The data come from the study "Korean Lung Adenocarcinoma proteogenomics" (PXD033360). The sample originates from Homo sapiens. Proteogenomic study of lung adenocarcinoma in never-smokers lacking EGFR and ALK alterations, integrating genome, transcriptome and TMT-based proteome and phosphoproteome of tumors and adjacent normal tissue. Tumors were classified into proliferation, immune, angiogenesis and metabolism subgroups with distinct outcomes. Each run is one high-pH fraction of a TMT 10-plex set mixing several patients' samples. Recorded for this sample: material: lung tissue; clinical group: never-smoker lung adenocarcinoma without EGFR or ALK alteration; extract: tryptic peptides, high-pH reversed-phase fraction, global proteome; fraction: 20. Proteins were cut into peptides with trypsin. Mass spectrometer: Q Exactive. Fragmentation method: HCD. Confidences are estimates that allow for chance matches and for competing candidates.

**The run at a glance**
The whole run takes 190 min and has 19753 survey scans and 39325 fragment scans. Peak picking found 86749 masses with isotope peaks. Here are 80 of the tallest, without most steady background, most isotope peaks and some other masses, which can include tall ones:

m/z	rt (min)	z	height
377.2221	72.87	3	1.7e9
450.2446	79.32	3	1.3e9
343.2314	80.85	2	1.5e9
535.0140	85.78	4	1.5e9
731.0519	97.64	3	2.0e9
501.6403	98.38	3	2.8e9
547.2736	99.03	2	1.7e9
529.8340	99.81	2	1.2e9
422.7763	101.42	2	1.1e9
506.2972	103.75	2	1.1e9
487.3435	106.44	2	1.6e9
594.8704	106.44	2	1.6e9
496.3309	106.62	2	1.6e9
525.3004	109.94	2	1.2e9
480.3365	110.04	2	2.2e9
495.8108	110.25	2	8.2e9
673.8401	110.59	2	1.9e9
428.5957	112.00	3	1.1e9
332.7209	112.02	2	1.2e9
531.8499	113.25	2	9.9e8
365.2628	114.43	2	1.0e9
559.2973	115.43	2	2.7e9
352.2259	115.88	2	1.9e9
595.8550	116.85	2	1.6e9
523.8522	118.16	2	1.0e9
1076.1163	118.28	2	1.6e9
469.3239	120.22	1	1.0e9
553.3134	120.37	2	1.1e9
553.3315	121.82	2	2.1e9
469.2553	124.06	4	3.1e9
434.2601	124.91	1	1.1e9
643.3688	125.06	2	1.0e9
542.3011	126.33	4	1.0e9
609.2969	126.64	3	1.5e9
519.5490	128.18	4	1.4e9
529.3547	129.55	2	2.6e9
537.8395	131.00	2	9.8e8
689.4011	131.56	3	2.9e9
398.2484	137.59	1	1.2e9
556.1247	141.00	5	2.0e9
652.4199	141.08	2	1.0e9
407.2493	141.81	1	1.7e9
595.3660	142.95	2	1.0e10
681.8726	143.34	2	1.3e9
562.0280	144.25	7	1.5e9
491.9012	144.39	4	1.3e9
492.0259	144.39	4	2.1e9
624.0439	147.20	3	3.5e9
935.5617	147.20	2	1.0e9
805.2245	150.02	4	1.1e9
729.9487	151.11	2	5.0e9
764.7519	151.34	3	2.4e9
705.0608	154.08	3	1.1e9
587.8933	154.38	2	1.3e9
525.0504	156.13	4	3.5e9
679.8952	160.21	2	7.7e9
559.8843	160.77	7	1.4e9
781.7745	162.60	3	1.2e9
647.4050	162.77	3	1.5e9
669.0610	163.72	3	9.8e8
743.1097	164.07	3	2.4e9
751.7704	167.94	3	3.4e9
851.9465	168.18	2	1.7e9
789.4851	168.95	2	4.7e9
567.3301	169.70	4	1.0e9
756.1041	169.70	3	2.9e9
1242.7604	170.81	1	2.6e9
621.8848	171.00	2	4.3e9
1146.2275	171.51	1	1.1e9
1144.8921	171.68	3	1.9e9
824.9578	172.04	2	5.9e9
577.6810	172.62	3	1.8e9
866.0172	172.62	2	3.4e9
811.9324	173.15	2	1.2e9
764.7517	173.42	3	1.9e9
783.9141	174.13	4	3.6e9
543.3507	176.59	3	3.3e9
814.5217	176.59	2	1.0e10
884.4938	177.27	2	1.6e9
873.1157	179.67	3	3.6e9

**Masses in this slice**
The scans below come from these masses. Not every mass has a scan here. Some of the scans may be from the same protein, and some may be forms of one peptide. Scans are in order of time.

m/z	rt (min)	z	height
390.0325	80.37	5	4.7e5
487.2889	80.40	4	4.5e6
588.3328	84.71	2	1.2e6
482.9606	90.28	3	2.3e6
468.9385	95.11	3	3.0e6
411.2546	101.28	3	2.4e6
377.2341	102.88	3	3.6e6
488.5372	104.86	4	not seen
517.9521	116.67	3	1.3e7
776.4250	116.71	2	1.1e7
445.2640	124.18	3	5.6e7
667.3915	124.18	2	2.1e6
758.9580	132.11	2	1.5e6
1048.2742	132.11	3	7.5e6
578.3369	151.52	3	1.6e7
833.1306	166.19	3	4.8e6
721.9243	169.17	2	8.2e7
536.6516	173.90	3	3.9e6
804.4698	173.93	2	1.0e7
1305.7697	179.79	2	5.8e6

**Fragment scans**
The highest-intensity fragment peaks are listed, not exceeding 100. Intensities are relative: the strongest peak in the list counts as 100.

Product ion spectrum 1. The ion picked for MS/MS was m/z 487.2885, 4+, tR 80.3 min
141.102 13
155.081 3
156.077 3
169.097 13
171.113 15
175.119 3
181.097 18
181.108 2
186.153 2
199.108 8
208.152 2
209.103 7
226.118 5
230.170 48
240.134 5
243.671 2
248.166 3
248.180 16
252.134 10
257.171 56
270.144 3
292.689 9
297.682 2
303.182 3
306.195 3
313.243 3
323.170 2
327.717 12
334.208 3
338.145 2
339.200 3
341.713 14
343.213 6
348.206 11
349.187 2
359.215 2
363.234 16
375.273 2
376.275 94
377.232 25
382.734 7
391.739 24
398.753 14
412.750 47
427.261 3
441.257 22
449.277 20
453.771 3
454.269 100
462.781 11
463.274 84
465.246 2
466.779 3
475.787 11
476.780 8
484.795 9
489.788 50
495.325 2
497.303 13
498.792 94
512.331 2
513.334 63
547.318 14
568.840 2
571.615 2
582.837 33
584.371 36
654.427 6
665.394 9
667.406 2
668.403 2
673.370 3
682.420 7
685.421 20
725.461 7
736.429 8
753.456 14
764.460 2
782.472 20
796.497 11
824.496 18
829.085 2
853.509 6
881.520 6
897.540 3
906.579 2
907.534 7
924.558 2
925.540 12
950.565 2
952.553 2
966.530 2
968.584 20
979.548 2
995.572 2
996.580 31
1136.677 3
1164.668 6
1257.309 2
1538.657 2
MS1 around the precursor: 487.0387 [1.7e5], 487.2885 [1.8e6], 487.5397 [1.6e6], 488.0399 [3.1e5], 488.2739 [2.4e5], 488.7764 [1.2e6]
Assignments:
- y1, 376.275
- y2, 513.334
- y2++, 257.171
- y3, 584.371
- y3++, 292.689
- y4, 685.421
- y4++, 343.213
- y5, 782.472
- y5++, 391.739
- y6, 853.509
- y6++, 427.261
- y7, 950.565
- y7++, 475.787
- b4++, 306.195
- b5, 682.420
- b5++, 341.713
- b6, 753.456
- b6++, 377.232
- b7, 824.496
- b7++, 412.750
- b8, 925.540
- b8++, 463.274
- b9, 996.580
- b9++, 498.792
- b10++, 547.318
- b11, 1164.668
- b11++, 582.837
- y2-H2O, 495.325
- y4-H2O, 667.406
- y4-H2O++, 334.208
- y5-H2O, 764.460
- y5-H2O++, 382.734
- y7-H2O++, 466.779
- b3-NH3, 497.303
- b4-NH3++, 297.682
- b5-NH3, 665.394
- b6-NH3, 736.429
- b8-H2O, 907.534
- b8-H2O++, 454.269
- b9-NH3, 979.548
- b9-H2O++, 489.788
- b13-NH3++, 673.370
- a5, 654.427
- a6, 725.461
- a7, 796.497
- a8, 897.540
- a9, 968.584
- a11, 1136.677
- internal AP-CO, 141.102
- internal AP, 169.097
- internal PT-CO, 171.113
- internal PT-H2O, 181.097
- internal AH-CO, 181.108
- internal PT, 199.108
- internal AH, 209.103
- internal GAP, 226.118
- internal APA, 240.134
- internal TAP-H2O, 252.134
- internal TAP, 270.144
- cleaved tag, 230.170
Possible identities: {"[+229.1629]-RGAPAAATAPAPTAHK[+229.1629]": 0.99}

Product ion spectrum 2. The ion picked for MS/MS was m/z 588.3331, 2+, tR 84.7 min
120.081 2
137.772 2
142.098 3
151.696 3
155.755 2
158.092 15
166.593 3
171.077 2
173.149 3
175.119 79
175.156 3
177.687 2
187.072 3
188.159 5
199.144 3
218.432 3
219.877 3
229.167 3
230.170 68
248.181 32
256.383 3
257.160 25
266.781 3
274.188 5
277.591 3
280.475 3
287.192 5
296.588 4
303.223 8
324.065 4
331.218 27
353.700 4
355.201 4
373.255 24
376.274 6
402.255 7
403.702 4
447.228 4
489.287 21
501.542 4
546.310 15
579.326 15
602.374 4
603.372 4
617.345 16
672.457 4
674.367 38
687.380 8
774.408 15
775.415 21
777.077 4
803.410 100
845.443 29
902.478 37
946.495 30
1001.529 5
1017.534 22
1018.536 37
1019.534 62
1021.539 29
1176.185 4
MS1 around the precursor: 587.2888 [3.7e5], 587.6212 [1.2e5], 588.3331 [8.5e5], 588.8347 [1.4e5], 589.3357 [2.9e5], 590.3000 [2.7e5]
Assignments:
- y1, 175.119
- y2, 274.188
- y3, 373.255
- y7, 687.380
- y8, 774.408
- y9, 845.443
- b1, 331.218
- b2, 402.255
- b3, 489.287
- b4, 546.310
- b5, 617.345
- b6, 674.367
- b7, 803.410
- b8, 902.478
- y1-NH3, 158.092
- y2-NH3, 257.160
- a1, 303.223
- a7, 775.415
- p-H2O++, 579.326
- internal GE, 187.072
- internal VV, 199.144
- cleaved tag, 230.170
Possible identities: {"[+229.1629]-TASGAGEVVR": 0.99}

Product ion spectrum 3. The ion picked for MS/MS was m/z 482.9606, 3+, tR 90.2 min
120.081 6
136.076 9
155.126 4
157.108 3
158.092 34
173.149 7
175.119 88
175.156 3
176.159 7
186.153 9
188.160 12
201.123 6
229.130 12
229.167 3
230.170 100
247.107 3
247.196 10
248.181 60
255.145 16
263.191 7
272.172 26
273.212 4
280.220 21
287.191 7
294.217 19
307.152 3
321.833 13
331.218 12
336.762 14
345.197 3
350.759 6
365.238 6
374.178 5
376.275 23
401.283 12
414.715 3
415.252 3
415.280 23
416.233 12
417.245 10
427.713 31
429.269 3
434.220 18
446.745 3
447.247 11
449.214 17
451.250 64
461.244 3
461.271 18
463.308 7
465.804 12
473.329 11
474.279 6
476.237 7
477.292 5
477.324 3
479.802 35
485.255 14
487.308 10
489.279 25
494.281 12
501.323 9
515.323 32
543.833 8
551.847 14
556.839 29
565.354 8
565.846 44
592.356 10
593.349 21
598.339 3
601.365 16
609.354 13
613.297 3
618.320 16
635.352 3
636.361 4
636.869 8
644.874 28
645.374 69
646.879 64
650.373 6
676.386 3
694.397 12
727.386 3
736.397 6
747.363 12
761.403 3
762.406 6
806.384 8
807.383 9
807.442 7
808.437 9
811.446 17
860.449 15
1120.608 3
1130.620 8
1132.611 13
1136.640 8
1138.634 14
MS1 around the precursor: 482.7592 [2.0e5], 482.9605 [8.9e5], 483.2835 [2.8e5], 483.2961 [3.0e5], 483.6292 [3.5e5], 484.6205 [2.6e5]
Assignments:
- y1, 175.119
- y5, 489.279
- y6, 618.320
- y7, 747.363
- y8, 860.449
- b1++, 294.217
- b2++, 350.759
- b3++, 415.280
- b4++, 479.802
- b5++, 515.323
- b6++, 565.846
- b7++, 601.365
- y1-H2O, 157.108
- y1-NH3, 158.092
- y2-NH3, 229.130
- b6-H2O++, 556.839
- b7-H2O++, 592.356
- cleaved tag, 230.170
Possible identities: {"[+229.1629]-K[+229.1629]LEEATAAR": 0.99}

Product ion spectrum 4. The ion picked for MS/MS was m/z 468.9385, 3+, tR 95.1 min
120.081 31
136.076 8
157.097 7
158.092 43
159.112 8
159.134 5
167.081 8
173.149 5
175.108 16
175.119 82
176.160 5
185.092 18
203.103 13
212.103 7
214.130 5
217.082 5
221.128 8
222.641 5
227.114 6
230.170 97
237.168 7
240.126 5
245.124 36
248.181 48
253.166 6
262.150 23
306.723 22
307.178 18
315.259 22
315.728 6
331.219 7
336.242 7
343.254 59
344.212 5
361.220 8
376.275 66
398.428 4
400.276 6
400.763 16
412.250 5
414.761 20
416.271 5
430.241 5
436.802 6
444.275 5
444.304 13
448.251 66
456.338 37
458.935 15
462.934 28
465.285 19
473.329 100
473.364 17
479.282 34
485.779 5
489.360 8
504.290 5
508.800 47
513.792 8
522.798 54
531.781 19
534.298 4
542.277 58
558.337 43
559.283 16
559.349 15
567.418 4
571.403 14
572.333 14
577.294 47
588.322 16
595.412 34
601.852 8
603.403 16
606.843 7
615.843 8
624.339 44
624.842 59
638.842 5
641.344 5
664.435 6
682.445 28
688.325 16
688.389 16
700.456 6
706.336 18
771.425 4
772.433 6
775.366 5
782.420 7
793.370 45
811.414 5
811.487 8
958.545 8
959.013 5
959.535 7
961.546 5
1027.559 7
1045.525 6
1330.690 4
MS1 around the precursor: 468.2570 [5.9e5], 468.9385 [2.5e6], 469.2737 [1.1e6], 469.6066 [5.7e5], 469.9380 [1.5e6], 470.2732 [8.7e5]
Assignments:
- y1, 175.119
- y2, 262.150
- y3, 361.220
- y4, 448.251
- y5, 577.294
- y6, 706.336
- y7, 793.370
- y9++, 531.781
- b1, 343.254
- b2, 456.338
- b3++, 306.723
- b5++, 414.761
- b6++, 479.282
- b7++, 522.798
- b8++, 572.333
- b9++, 615.843
- y1-NH3, 158.092
- y2-NH3, 245.124
- y4-H2O, 430.241
- y5-H2O, 559.283
- y6-H2O, 688.325
- y9-NH3, 1045.525
- b3-NH3, 595.412
- b4-NH3, 682.445
- b5-NH3, 811.487
- b7-NH3, 1027.559
- b7-H2O++, 513.792
- b9-H2O++, 606.843
- a1, 315.259
- p-H2O+++, 462.934
- internal SE, 217.082
- cleaved tag, 230.170
Possible identities: {"[+229.1629]-LLRSEESVSR": 0.99}

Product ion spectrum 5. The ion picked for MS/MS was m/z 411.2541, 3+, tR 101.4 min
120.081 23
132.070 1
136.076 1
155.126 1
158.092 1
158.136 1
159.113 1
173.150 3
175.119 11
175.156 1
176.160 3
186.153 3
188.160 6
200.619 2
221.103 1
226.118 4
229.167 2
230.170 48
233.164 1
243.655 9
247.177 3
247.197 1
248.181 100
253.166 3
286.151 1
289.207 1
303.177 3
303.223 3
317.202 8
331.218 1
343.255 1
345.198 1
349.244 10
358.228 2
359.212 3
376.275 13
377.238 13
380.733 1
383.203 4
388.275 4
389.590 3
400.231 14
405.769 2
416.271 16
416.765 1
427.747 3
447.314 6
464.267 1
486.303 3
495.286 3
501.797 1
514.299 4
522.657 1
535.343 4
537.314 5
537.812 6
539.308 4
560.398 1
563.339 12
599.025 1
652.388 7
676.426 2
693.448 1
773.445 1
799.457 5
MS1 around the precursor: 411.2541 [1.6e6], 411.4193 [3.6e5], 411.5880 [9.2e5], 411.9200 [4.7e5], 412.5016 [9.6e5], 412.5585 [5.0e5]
Assignments:
- y1, 175.119
- y2, 303.177
- y3, 400.231
- y3++, 200.619
- b1, 317.202
- b2, 416.271
- b3, 563.339
- b4, 676.426
- b5++, 416.765
- y1-NH3, 158.092
- y2-NH3, 286.151
- y3-NH3, 383.203
- y4-NH3, 539.308
- y5-NH3, 652.388
- y6-NH3, 799.457
- a1, 289.207
- a2, 388.275
- a3, 535.343
- imm F, 120.081
- cleaved tag, 230.170
Possible identities: {"[+229.1629]-SVFLRPQR": 0.99}

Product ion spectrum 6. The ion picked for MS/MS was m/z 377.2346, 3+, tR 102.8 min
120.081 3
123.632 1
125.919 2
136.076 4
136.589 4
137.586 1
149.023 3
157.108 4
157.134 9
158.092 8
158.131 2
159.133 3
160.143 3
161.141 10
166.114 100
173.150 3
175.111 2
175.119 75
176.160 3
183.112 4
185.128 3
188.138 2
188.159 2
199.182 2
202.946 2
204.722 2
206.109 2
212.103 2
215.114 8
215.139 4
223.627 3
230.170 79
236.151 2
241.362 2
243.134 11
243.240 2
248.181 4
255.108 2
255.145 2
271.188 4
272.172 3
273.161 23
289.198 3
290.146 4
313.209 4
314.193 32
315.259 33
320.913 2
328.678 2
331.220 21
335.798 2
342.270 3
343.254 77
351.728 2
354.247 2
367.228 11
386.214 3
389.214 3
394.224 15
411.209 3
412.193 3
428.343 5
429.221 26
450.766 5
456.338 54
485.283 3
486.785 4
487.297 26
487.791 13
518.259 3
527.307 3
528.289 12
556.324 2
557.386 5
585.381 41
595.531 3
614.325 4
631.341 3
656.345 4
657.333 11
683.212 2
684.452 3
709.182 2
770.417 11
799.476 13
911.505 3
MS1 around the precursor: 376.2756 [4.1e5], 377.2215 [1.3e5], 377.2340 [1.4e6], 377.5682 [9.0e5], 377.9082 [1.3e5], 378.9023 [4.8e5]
Assignments:
- y1, 175.119
- y2, 331.220
- y2++, 166.114
- y3++, 223.627
- y4++, 273.161
- y6++, 394.224
- b1, 343.254
- b2, 456.338
- b3, 585.381
- b4, 684.452
- b5, 799.476
- y1-H2O, 157.108
- y1-NH3, 158.092
- y2-H2O, 313.209
- y2-NH3, 314.193
- y3-NH3, 429.221
- y3-NH3++, 215.114
- y4-H2O, 527.307
- y4-NH3, 528.289
- y5-H2O, 656.345
- y5-NH3, 657.333
- y5-H2O++, 328.678
- y6-NH3, 770.417
- a1, 315.259
- a2, 428.343
- a3, 557.386
- internal LE-CO, 215.139
- internal LE, 243.134
- cleaved tag, 230.170
Possible identities: {"[+229.1629]-ILEVDRR": 0.99}

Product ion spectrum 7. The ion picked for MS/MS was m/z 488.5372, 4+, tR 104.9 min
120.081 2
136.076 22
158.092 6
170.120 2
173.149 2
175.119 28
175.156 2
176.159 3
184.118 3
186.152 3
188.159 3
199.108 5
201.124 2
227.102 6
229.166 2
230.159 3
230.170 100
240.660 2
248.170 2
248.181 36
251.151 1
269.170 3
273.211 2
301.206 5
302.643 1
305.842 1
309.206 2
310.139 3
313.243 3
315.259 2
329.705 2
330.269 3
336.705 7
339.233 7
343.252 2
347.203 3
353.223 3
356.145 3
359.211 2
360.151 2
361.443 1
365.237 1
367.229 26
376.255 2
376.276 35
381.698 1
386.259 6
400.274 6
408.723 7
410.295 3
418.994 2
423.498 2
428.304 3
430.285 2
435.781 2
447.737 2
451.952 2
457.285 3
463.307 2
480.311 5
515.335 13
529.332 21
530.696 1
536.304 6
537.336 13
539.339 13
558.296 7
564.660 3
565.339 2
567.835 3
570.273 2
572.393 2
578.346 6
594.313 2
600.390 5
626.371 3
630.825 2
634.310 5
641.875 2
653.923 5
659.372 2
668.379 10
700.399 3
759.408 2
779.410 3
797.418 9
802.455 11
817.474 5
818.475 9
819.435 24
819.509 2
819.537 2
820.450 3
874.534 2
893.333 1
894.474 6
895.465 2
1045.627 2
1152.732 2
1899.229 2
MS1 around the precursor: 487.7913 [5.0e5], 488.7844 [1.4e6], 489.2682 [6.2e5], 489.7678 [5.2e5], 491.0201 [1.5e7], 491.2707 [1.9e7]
Assignments:
- y1, 376.276
- y2, 539.339
- y3, 668.379
- y4, 797.418
- y5, 894.474
- y5++, 447.737
- y6++, 626.371
- b1, 367.229
- b1++, 184.118
- b2, 480.311
- b2++, 240.660
- b3, 537.336
- b3++, 269.170
- b4, 700.399
- b5++, 529.332
- b5+++, 353.223
- y4-H2O, 779.410
- a1, 339.233
- internal PEE, 356.145
- internal GYK[+229.1629], 578.346
- imm Y, 136.076
- cleaved tag, 230.170
Possible identities: {"[+229.1629]-HLGYK[+229.1629]PEEYK[+229.1629]": 0.99}

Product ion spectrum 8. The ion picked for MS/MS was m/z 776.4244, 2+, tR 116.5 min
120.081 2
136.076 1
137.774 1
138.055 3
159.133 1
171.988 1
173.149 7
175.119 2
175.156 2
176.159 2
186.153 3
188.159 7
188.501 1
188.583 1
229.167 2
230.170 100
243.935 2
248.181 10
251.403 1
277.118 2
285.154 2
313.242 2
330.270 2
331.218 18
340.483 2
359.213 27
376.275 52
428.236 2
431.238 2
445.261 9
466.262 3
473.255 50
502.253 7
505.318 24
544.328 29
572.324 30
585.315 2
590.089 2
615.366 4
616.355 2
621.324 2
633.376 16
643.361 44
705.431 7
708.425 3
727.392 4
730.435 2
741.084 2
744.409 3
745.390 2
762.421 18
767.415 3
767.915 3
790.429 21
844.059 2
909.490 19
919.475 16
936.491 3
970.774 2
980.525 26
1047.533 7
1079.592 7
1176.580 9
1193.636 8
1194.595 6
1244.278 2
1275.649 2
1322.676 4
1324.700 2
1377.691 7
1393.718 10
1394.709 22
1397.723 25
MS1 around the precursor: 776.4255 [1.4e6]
Assignments:
- y1, 376.275
- y2, 505.318
- y3, 633.376
- y4, 762.421
- y5, 909.490
- y6, 980.525
- y7, 1079.592
- y8, 1193.636
- b1, 359.213
- b2, 473.255
- b3, 572.324
- b4, 643.361
- b5, 790.429
- b6, 919.475
- b7, 1047.533
- b8, 1176.580
- y3-H2O, 615.366
- y3-NH3, 616.355
- y4-H2O, 744.409
- y4-NH3, 745.390
- a1, 331.218
- a2, 445.261
- a3, 544.328
- p-H2O++, 767.415
- p-NH3++, 767.915
- internal FE, 277.118
- internal NVA, 285.154
- imm F, 120.081
- cleaved tag, 230.170
Possible identities: {"[+229.1629]-ENVAFEQEK[+229.1629]": 0.99}

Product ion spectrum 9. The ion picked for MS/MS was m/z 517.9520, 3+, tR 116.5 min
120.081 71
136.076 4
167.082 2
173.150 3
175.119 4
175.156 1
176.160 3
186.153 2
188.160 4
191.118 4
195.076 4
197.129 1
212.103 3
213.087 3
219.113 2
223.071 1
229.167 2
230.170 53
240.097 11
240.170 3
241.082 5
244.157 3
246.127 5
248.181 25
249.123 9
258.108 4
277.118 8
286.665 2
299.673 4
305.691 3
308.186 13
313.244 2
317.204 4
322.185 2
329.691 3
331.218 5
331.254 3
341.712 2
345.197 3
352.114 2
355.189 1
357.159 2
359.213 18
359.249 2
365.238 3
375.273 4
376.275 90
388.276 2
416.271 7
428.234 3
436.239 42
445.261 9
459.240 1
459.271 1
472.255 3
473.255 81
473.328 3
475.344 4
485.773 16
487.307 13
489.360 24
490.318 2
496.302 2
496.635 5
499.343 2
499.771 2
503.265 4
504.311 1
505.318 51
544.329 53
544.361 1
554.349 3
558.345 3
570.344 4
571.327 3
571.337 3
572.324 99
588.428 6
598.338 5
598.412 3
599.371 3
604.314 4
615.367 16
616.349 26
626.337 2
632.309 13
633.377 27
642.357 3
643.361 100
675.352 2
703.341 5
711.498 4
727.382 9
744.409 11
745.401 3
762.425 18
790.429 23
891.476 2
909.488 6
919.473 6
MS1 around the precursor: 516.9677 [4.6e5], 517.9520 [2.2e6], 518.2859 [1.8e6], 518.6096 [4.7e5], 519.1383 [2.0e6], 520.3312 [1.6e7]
Same neutral mass as scan 8, at another charge and at about the same time. Shared peaks include that scan's b4, b5, b6, y1, y2, y3, y4 and y5.
Assignments:
- y1, 376.275
- y2, 505.318
- y3, 633.377
- y4, 762.425
- y5, 909.488
- b1, 359.213
- b2, 473.255
- b3, 572.324
- b4, 643.361
- b5, 790.429
- b6, 919.473
- y1-NH3, 359.249
- y2-H2O, 487.307
- y2-H2O++, 244.157
- y3-H2O, 615.367
- y3-NH3, 616.349
- y3-H2O++, 308.186
- y4-H2O, 744.409
- y5-H2O, 891.476
- b4-NH3, 626.337
- a1, 331.218
- a2, 445.261
- a3, 544.329
- internal AF-CO, 191.118
- internal AF, 219.113
- internal EQ-H2O, 240.097
- internal FE-CO, 249.123
- internal EQ, 258.108
- internal FE, 277.118
- imm F, 120.081
- cleaved tag, 230.170
Possible identities: {"[+229.1629]-ENVAFEQEK[+229.1629]": 0.99}

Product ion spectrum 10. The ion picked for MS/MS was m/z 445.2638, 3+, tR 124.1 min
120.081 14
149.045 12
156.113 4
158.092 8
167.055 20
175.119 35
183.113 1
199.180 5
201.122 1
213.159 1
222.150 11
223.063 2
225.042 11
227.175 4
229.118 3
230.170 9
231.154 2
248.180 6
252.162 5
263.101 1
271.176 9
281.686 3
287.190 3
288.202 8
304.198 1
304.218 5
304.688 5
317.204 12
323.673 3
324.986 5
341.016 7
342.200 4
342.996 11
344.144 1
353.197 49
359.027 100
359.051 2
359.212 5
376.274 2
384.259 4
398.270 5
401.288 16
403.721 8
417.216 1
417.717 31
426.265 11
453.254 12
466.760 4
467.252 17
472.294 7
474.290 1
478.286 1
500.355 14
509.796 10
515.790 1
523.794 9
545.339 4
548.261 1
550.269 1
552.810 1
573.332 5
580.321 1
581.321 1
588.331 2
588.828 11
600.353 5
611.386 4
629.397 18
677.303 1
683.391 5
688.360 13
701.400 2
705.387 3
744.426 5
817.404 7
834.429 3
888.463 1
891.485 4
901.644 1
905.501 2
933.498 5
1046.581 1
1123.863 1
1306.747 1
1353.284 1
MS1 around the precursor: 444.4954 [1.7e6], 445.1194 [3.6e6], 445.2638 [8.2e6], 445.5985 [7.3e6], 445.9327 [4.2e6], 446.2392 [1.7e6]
Assignments:
- y1, 175.119
- y2, 288.202
- y3, 401.288
- y4, 500.355
- y5, 629.397
- y6, 744.426
- y7, 891.485
- b1, 287.190
- b2++, 222.150
- b4, 705.387
- b4++, 353.197
- b5, 834.429
- b5++, 417.717
- b6, 933.498
- b6++, 467.252
- b7, 1046.581
- b7++, 523.794
- y1-NH3, 158.092
- y2-NH3, 271.176
- y3-NH3, 384.259
- y5-H2O, 611.386
- y8-NH3++, 515.790
- b2-NH3, 426.265
- b3-NH3, 573.332
- b4-NH3, 688.360
- b5-NH3, 817.404
- a6, 905.501
- internal LI-CO, 199.180
- internal EV-CO, 201.122
- internal VL, 213.159
- internal LI, 227.175
- internal EV, 229.118
- internal FD, 263.101
- internal EVL, 342.200
- internal DEV, 344.144
- imm F, 120.081
- cleaved tag, 230.170
Possible identities: {"[+229.1629]-GRFDEVLIR": 0.99}

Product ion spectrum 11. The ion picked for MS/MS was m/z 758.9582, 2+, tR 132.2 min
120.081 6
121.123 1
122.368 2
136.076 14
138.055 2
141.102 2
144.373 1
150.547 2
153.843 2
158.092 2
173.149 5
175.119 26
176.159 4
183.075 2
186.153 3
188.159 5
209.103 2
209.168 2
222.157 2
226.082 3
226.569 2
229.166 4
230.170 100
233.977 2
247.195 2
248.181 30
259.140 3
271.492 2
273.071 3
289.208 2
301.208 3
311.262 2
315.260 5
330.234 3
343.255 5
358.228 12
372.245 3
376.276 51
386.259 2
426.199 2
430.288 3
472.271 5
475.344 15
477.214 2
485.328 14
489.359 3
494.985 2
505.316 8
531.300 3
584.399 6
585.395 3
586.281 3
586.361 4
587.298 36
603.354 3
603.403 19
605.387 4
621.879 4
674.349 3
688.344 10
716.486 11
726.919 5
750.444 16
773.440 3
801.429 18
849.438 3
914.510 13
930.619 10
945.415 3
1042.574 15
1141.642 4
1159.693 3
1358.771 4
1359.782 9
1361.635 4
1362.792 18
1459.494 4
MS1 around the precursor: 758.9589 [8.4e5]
Assignments:
- y1, 376.276
- y2, 475.344
- y3, 603.403
- y4, 716.486
- y6, 930.619
- y8, 1159.693
- b1, 358.228
- b2, 472.271
- b3, 587.298
- b4, 688.344
- b5, 801.429
- b6, 914.510
- b7, 1042.574
- b8, 1141.642
- y3-H2O, 585.395
- a1, 330.234
- a5, 773.440
- p-NH3++, 750.444
- cleaved tag, 230.170
Possible identities: {"[+229.1629]-QNDTLLQVK[+229.1629]": 0.99}

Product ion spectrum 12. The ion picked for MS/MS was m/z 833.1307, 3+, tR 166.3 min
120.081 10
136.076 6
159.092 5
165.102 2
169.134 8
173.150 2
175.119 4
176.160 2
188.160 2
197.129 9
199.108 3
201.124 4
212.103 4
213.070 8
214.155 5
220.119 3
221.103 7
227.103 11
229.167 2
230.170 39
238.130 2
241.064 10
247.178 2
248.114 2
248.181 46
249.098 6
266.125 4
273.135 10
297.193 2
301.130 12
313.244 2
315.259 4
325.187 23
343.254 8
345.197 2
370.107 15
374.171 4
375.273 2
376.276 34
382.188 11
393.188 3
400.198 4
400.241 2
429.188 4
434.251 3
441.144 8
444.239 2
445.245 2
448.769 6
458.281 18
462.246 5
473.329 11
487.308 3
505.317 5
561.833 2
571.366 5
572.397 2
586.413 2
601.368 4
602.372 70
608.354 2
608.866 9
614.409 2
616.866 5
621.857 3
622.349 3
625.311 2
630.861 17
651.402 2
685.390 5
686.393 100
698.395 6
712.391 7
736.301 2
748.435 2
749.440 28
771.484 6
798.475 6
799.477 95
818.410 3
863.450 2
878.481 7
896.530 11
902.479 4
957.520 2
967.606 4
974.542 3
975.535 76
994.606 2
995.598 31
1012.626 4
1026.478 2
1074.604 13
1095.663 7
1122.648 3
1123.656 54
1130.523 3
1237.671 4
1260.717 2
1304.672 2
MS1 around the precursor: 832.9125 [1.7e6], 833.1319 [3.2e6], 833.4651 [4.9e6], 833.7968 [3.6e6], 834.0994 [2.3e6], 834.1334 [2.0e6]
Assignments:
- y1, 376.276
- y2, 505.317
- y3, 602.372
- y4, 749.440
- y5, 878.481
- y6, 975.535
- y7, 1074.604
- y8, 1237.671
- b1, 343.254
- b2, 458.281
- b3, 571.366
- b4, 686.393
- b5, 799.477
- b6, 896.530
- b7, 995.598
- b8, 1123.656
- b9, 1260.717
- b9++, 630.861
- b10++, 712.391
- y2-H2O, 487.308
- y6-H2O, 957.520
- b9-H2O++, 621.857
- b9-NH3++, 622.349
- a1, 315.259
- a5, 771.484
- a7, 967.606
- a8, 1095.663
- internal PV-CO, 169.134
- internal PV, 197.129
- internal PE-CO, 199.108
- internal PE, 227.103
- internal QH-CO, 238.130
- internal QH, 266.125
- internal HY-CO, 273.135
- internal HY, 301.130
- internal PVQ, 325.187
- internal PEF, 374.171
- internal HYV, 400.198
- internal QHY, 429.188
- internal PVQH, 462.246
- internal PVQHY, 625.311
- imm F, 120.081
- imm Y, 136.076
- cleaved tag, 230.170
Possible identities: {"[+229.1629]-LDLDIPVQHYVPEFPEK[+229.1629]": 0.99}

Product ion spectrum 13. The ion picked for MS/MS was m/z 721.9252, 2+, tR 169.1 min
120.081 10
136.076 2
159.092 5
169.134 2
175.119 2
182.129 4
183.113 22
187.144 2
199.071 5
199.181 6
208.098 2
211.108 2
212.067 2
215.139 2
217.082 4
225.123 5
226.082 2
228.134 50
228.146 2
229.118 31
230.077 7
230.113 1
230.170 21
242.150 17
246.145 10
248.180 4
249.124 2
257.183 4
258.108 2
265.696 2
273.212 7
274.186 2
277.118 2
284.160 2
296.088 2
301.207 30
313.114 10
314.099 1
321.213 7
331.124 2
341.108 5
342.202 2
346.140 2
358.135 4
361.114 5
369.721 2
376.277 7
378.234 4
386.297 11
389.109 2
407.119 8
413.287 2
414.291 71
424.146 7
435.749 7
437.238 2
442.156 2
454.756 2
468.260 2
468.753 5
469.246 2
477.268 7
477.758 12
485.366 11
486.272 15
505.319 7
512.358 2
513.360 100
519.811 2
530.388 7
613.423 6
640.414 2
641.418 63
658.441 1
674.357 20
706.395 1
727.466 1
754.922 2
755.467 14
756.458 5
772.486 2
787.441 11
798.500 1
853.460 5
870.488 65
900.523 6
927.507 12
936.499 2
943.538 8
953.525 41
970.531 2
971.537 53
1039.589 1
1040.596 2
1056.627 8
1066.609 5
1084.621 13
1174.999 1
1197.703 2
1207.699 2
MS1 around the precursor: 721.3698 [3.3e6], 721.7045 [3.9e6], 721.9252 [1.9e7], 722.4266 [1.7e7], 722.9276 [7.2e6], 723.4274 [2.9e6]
Assignments:
- y2, 246.145
- b1, 301.207
- b2, 414.291
- b3, 513.360
- b4, 641.418
- b5, 755.467
- b6, 870.488
- b7, 971.537
- b8, 1084.621
- b9, 1197.703
- y2-H2O, 228.134
- y2-NH3, 229.118
- y3-NH3, 342.202
- b6-NH3, 853.460
- b7-H2O, 953.525
- b8-H2O, 1066.609
- a1, 273.212
- a2, 386.297
- a3, 485.366
- a4, 613.423
- a5, 727.466
- a7, 943.538
- a8, 1056.627
- internal TL-CO, 187.144
- internal DT-H2O, 199.071
- internal TL, 215.139
- internal DT, 217.082
- internal ND, 230.077
- internal LQ, 242.150
- internal NDT-H2O, 313.114
- internal NDT, 331.124
- internal QND, 358.135
- cleaved tag, 230.170
Possible identities: {"[+229.1629]-ALVQNDTLLQV": 0.99}

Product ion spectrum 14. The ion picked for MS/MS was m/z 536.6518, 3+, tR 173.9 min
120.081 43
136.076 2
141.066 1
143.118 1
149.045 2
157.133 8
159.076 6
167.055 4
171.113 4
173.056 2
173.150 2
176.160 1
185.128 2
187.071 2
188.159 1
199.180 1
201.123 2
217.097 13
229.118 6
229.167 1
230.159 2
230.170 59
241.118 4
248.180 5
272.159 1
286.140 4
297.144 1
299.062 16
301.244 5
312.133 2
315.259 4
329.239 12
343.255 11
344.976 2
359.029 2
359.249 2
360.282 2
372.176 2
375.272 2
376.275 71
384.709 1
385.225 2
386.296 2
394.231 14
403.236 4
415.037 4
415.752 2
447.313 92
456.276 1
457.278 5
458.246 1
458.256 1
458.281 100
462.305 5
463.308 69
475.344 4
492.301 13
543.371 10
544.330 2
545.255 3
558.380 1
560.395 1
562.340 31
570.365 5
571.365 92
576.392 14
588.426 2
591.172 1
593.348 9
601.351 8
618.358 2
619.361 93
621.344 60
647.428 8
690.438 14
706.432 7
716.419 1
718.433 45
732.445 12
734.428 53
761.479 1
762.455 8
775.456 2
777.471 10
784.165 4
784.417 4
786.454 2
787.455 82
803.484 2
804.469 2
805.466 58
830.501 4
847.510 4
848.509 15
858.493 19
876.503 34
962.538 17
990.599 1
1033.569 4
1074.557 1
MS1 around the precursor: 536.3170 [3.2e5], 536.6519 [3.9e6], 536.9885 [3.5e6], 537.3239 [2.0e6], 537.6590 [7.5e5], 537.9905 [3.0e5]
Assignments:
- y1, 376.275
- y2, 447.313
- y3, 562.340
- y4, 619.361
- y5, 732.445
- y6, 803.484
- b1, 343.255
- b2, 458.281
- b3, 571.365
- b4, 718.433
- b5, 805.466
- b6, 876.503
- y1-NH3, 359.249
- y3-H2O, 544.330
- y4-H2O, 601.351
- y6-NH3, 786.454
- b5-H2O, 787.455
- b6-H2O, 858.493
- a1, 315.259
- a3, 543.371
- a4, 690.438
- a5, 777.471
- a6, 848.509
- p++, 804.469
- internal SA-H2O, 141.066
- internal LG-CO, 143.118
- internal AL-CO, 157.133
- internal SA, 159.076
- internal LG, 171.113
- internal GD, 173.056
- internal AL, 185.128
- internal DA, 187.071
- internal DL-CO, 201.123
- internal DL, 229.118
- internal SAL, 272.159
- internal LGD, 286.140
- imm F, 120.081
- cleaved tag, 230.170
Possible identities: {"[+229.1629]-LDLFSALGDAK[+229.1629]": 0.99}

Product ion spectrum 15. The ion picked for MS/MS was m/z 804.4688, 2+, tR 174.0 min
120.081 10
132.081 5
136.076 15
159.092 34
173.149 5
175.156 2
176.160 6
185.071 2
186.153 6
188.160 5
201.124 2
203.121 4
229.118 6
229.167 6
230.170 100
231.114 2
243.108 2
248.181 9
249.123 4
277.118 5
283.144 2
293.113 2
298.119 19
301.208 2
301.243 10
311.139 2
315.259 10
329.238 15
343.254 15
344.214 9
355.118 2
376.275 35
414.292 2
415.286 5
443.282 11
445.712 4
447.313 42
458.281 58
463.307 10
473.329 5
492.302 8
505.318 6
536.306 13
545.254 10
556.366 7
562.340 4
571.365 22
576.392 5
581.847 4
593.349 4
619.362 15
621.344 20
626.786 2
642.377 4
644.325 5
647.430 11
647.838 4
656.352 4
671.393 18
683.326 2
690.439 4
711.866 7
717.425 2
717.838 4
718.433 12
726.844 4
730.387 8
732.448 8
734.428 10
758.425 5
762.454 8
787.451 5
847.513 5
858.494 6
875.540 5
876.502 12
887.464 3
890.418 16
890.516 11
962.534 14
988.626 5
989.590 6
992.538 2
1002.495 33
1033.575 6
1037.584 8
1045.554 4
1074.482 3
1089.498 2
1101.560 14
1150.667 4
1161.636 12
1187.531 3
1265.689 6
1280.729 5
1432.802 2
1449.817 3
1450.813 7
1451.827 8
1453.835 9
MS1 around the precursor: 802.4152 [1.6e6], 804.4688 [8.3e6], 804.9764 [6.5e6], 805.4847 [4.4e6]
The same neutral mass as scan 14, at another charge and at about the same time. Shared peaks include that scan's b3, b4, b6, y1, y2, y3, y4 and y5.
Assignments:
- y1, 376.275
- y2, 447.313
- y3, 562.340
- y4, 619.362
- y5, 732.448
- y7, 890.516
- y8, 1037.584
- y9, 1150.667
- y10, 1265.689
- b1, 343.254
- b2, 458.281
- b3, 571.365
- b4, 718.433
- b6, 876.502
- b7, 989.590
- b9, 1161.636
- b5-H2O, 787.451
- b6-H2O, 858.494
- a1, 315.259
- a4, 690.439
- imm F, 120.081
- cleaved tag, 230.170
Possible identities: {"[+229.1629]-LDLFSALGDAK[+229.1629]": 0.90}

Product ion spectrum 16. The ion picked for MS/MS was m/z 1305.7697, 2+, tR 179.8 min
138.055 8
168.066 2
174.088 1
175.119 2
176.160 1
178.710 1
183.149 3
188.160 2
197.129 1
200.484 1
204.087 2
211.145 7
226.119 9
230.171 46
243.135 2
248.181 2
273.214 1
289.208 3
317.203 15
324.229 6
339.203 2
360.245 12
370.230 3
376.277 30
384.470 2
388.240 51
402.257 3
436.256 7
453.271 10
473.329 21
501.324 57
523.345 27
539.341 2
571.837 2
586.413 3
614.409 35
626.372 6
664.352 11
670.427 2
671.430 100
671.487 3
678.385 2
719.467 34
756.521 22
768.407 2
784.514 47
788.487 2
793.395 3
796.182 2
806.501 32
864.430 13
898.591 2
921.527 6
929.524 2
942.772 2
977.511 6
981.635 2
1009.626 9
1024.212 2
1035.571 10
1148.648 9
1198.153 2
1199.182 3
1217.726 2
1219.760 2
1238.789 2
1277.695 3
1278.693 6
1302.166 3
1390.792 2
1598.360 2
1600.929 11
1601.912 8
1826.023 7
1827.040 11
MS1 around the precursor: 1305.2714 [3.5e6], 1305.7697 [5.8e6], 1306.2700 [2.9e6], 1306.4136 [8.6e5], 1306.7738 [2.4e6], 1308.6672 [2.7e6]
Assignments:
- y1, 376.277
- y2, 523.345
- y4, 719.467
- y5, 806.501
- y6, 921.527
- y7, 1035.571
- y8, 1148.648
- y9, 1277.695
- y10, 1390.792
- y12, 1600.929
- y14, 1826.023
- b1, 317.203
- b2, 388.240
- b3, 501.324
- b4, 614.409
- b5, 671.430
- b6, 784.514
- b8, 1009.626
- b10, 1219.760
- y5-H2O, 788.487
- b2-H2O, 370.230
- a1, 289.208
- a2, 360.245
- a3, 473.329
- a4, 586.413
- a6, 756.521
- a8, 981.635
- internal LP-CO, 183.149
- internal PV, 197.129
- internal LP, 211.145
- internal PQ, 226.119
- internal LE, 243.135
- internal PLL, 324.229
- internal LPQ, 339.203
- internal LPQP, 436.256
- internal PLLE, 453.271
- internal PQPLLE, 678.385
- cleaved tag, 230.171
- y9 M+1, 1278.693
- y14 M+1, 1827.040
Possible identities: {"[+229.1629]-SAILGLPQPLLELNDSPVFK[+229.1629] selected as M+1": 0.99}

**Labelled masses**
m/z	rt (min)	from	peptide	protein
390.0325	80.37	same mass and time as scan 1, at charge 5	[+229.1629]-RGAPAAATAPAPTAHK[+229.1629]	H1-10
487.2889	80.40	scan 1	[+229.1629]-RGAPAAATAPAPTAHK[+229.1629]	H1-10
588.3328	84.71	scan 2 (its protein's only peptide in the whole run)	[+229.1629]-TASGAGEVVR	ID1 (rests on one peptide)
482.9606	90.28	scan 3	[+229.1629]-K[+229.1629]LEEATAAR	MACO1
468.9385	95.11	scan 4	[+229.1629]-LLRSEESVSR	CKAP4
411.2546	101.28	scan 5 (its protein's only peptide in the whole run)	[+229.1629]-SVFLRPQR	LRCH1 (rests on one peptide)
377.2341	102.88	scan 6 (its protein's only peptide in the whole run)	[+229.1629]-ILEVDRR	FGD5 (rests on one peptide)
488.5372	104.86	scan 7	[+229.1629]-HLGYK[+229.1629]PEEYK[+229.1629]	MYO1C
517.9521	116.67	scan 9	[+229.1629]-ENVAFEQEK[+229.1629]	LACTB
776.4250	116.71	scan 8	[+229.1629]-ENVAFEQEK[+229.1629]	LACTB
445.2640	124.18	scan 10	[+229.1629]-GRFDEVLIR	MYO1C
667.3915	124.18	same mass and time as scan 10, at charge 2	[+229.1629]-GRFDEVLIR	MYO1C
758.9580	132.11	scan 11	[+229.1629]-QNDTLLQVK[+229.1629]	H1-10
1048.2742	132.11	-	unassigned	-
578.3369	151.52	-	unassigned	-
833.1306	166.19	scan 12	[+229.1629]-LDLDIPVQHYVPEFPEK[+229.1629]	LACTB
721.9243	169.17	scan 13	[+229.1629]-ALVQNDTLLQV	H1-10
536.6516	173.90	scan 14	[+229.1629]-LDLFSALGDAK[+229.1629]	MACO1
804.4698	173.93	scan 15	[+229.1629]-LDLFSALGDAK[+229.1629]	MACO1
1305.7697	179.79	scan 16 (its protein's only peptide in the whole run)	[+229.1629]-SAILGLPQPLLELNDSPVFK[+229.1629] selected as M+1	XPO5 (rests on one peptide)

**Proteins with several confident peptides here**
- Scans 1, 11 and 13: 3 peptides of Histone H1.10 (H1-10, Q92522). These scans cover residues 95-106 and 128-143 of its 213 residues.
- Scans 3, 14 and 15: 2 peptides of Macoilin (MACO1, Q8N5G2). These scans cover residues 482-490 and 580-590 of its 664 residues.
- Scans 7 and 10: 2 peptides of Unconventional myosin-Ic (MYO1C, O00159). These scans cover residues 635-643 and 700-709 of its 1063 residues.
- Scans 8, 9 and 12: 2 peptides of Serine beta-lactamase-like protein LACTB, mitochondrial (LACTB, P83111). These scans cover residues 183-199 and 244-252 of its 547 residues.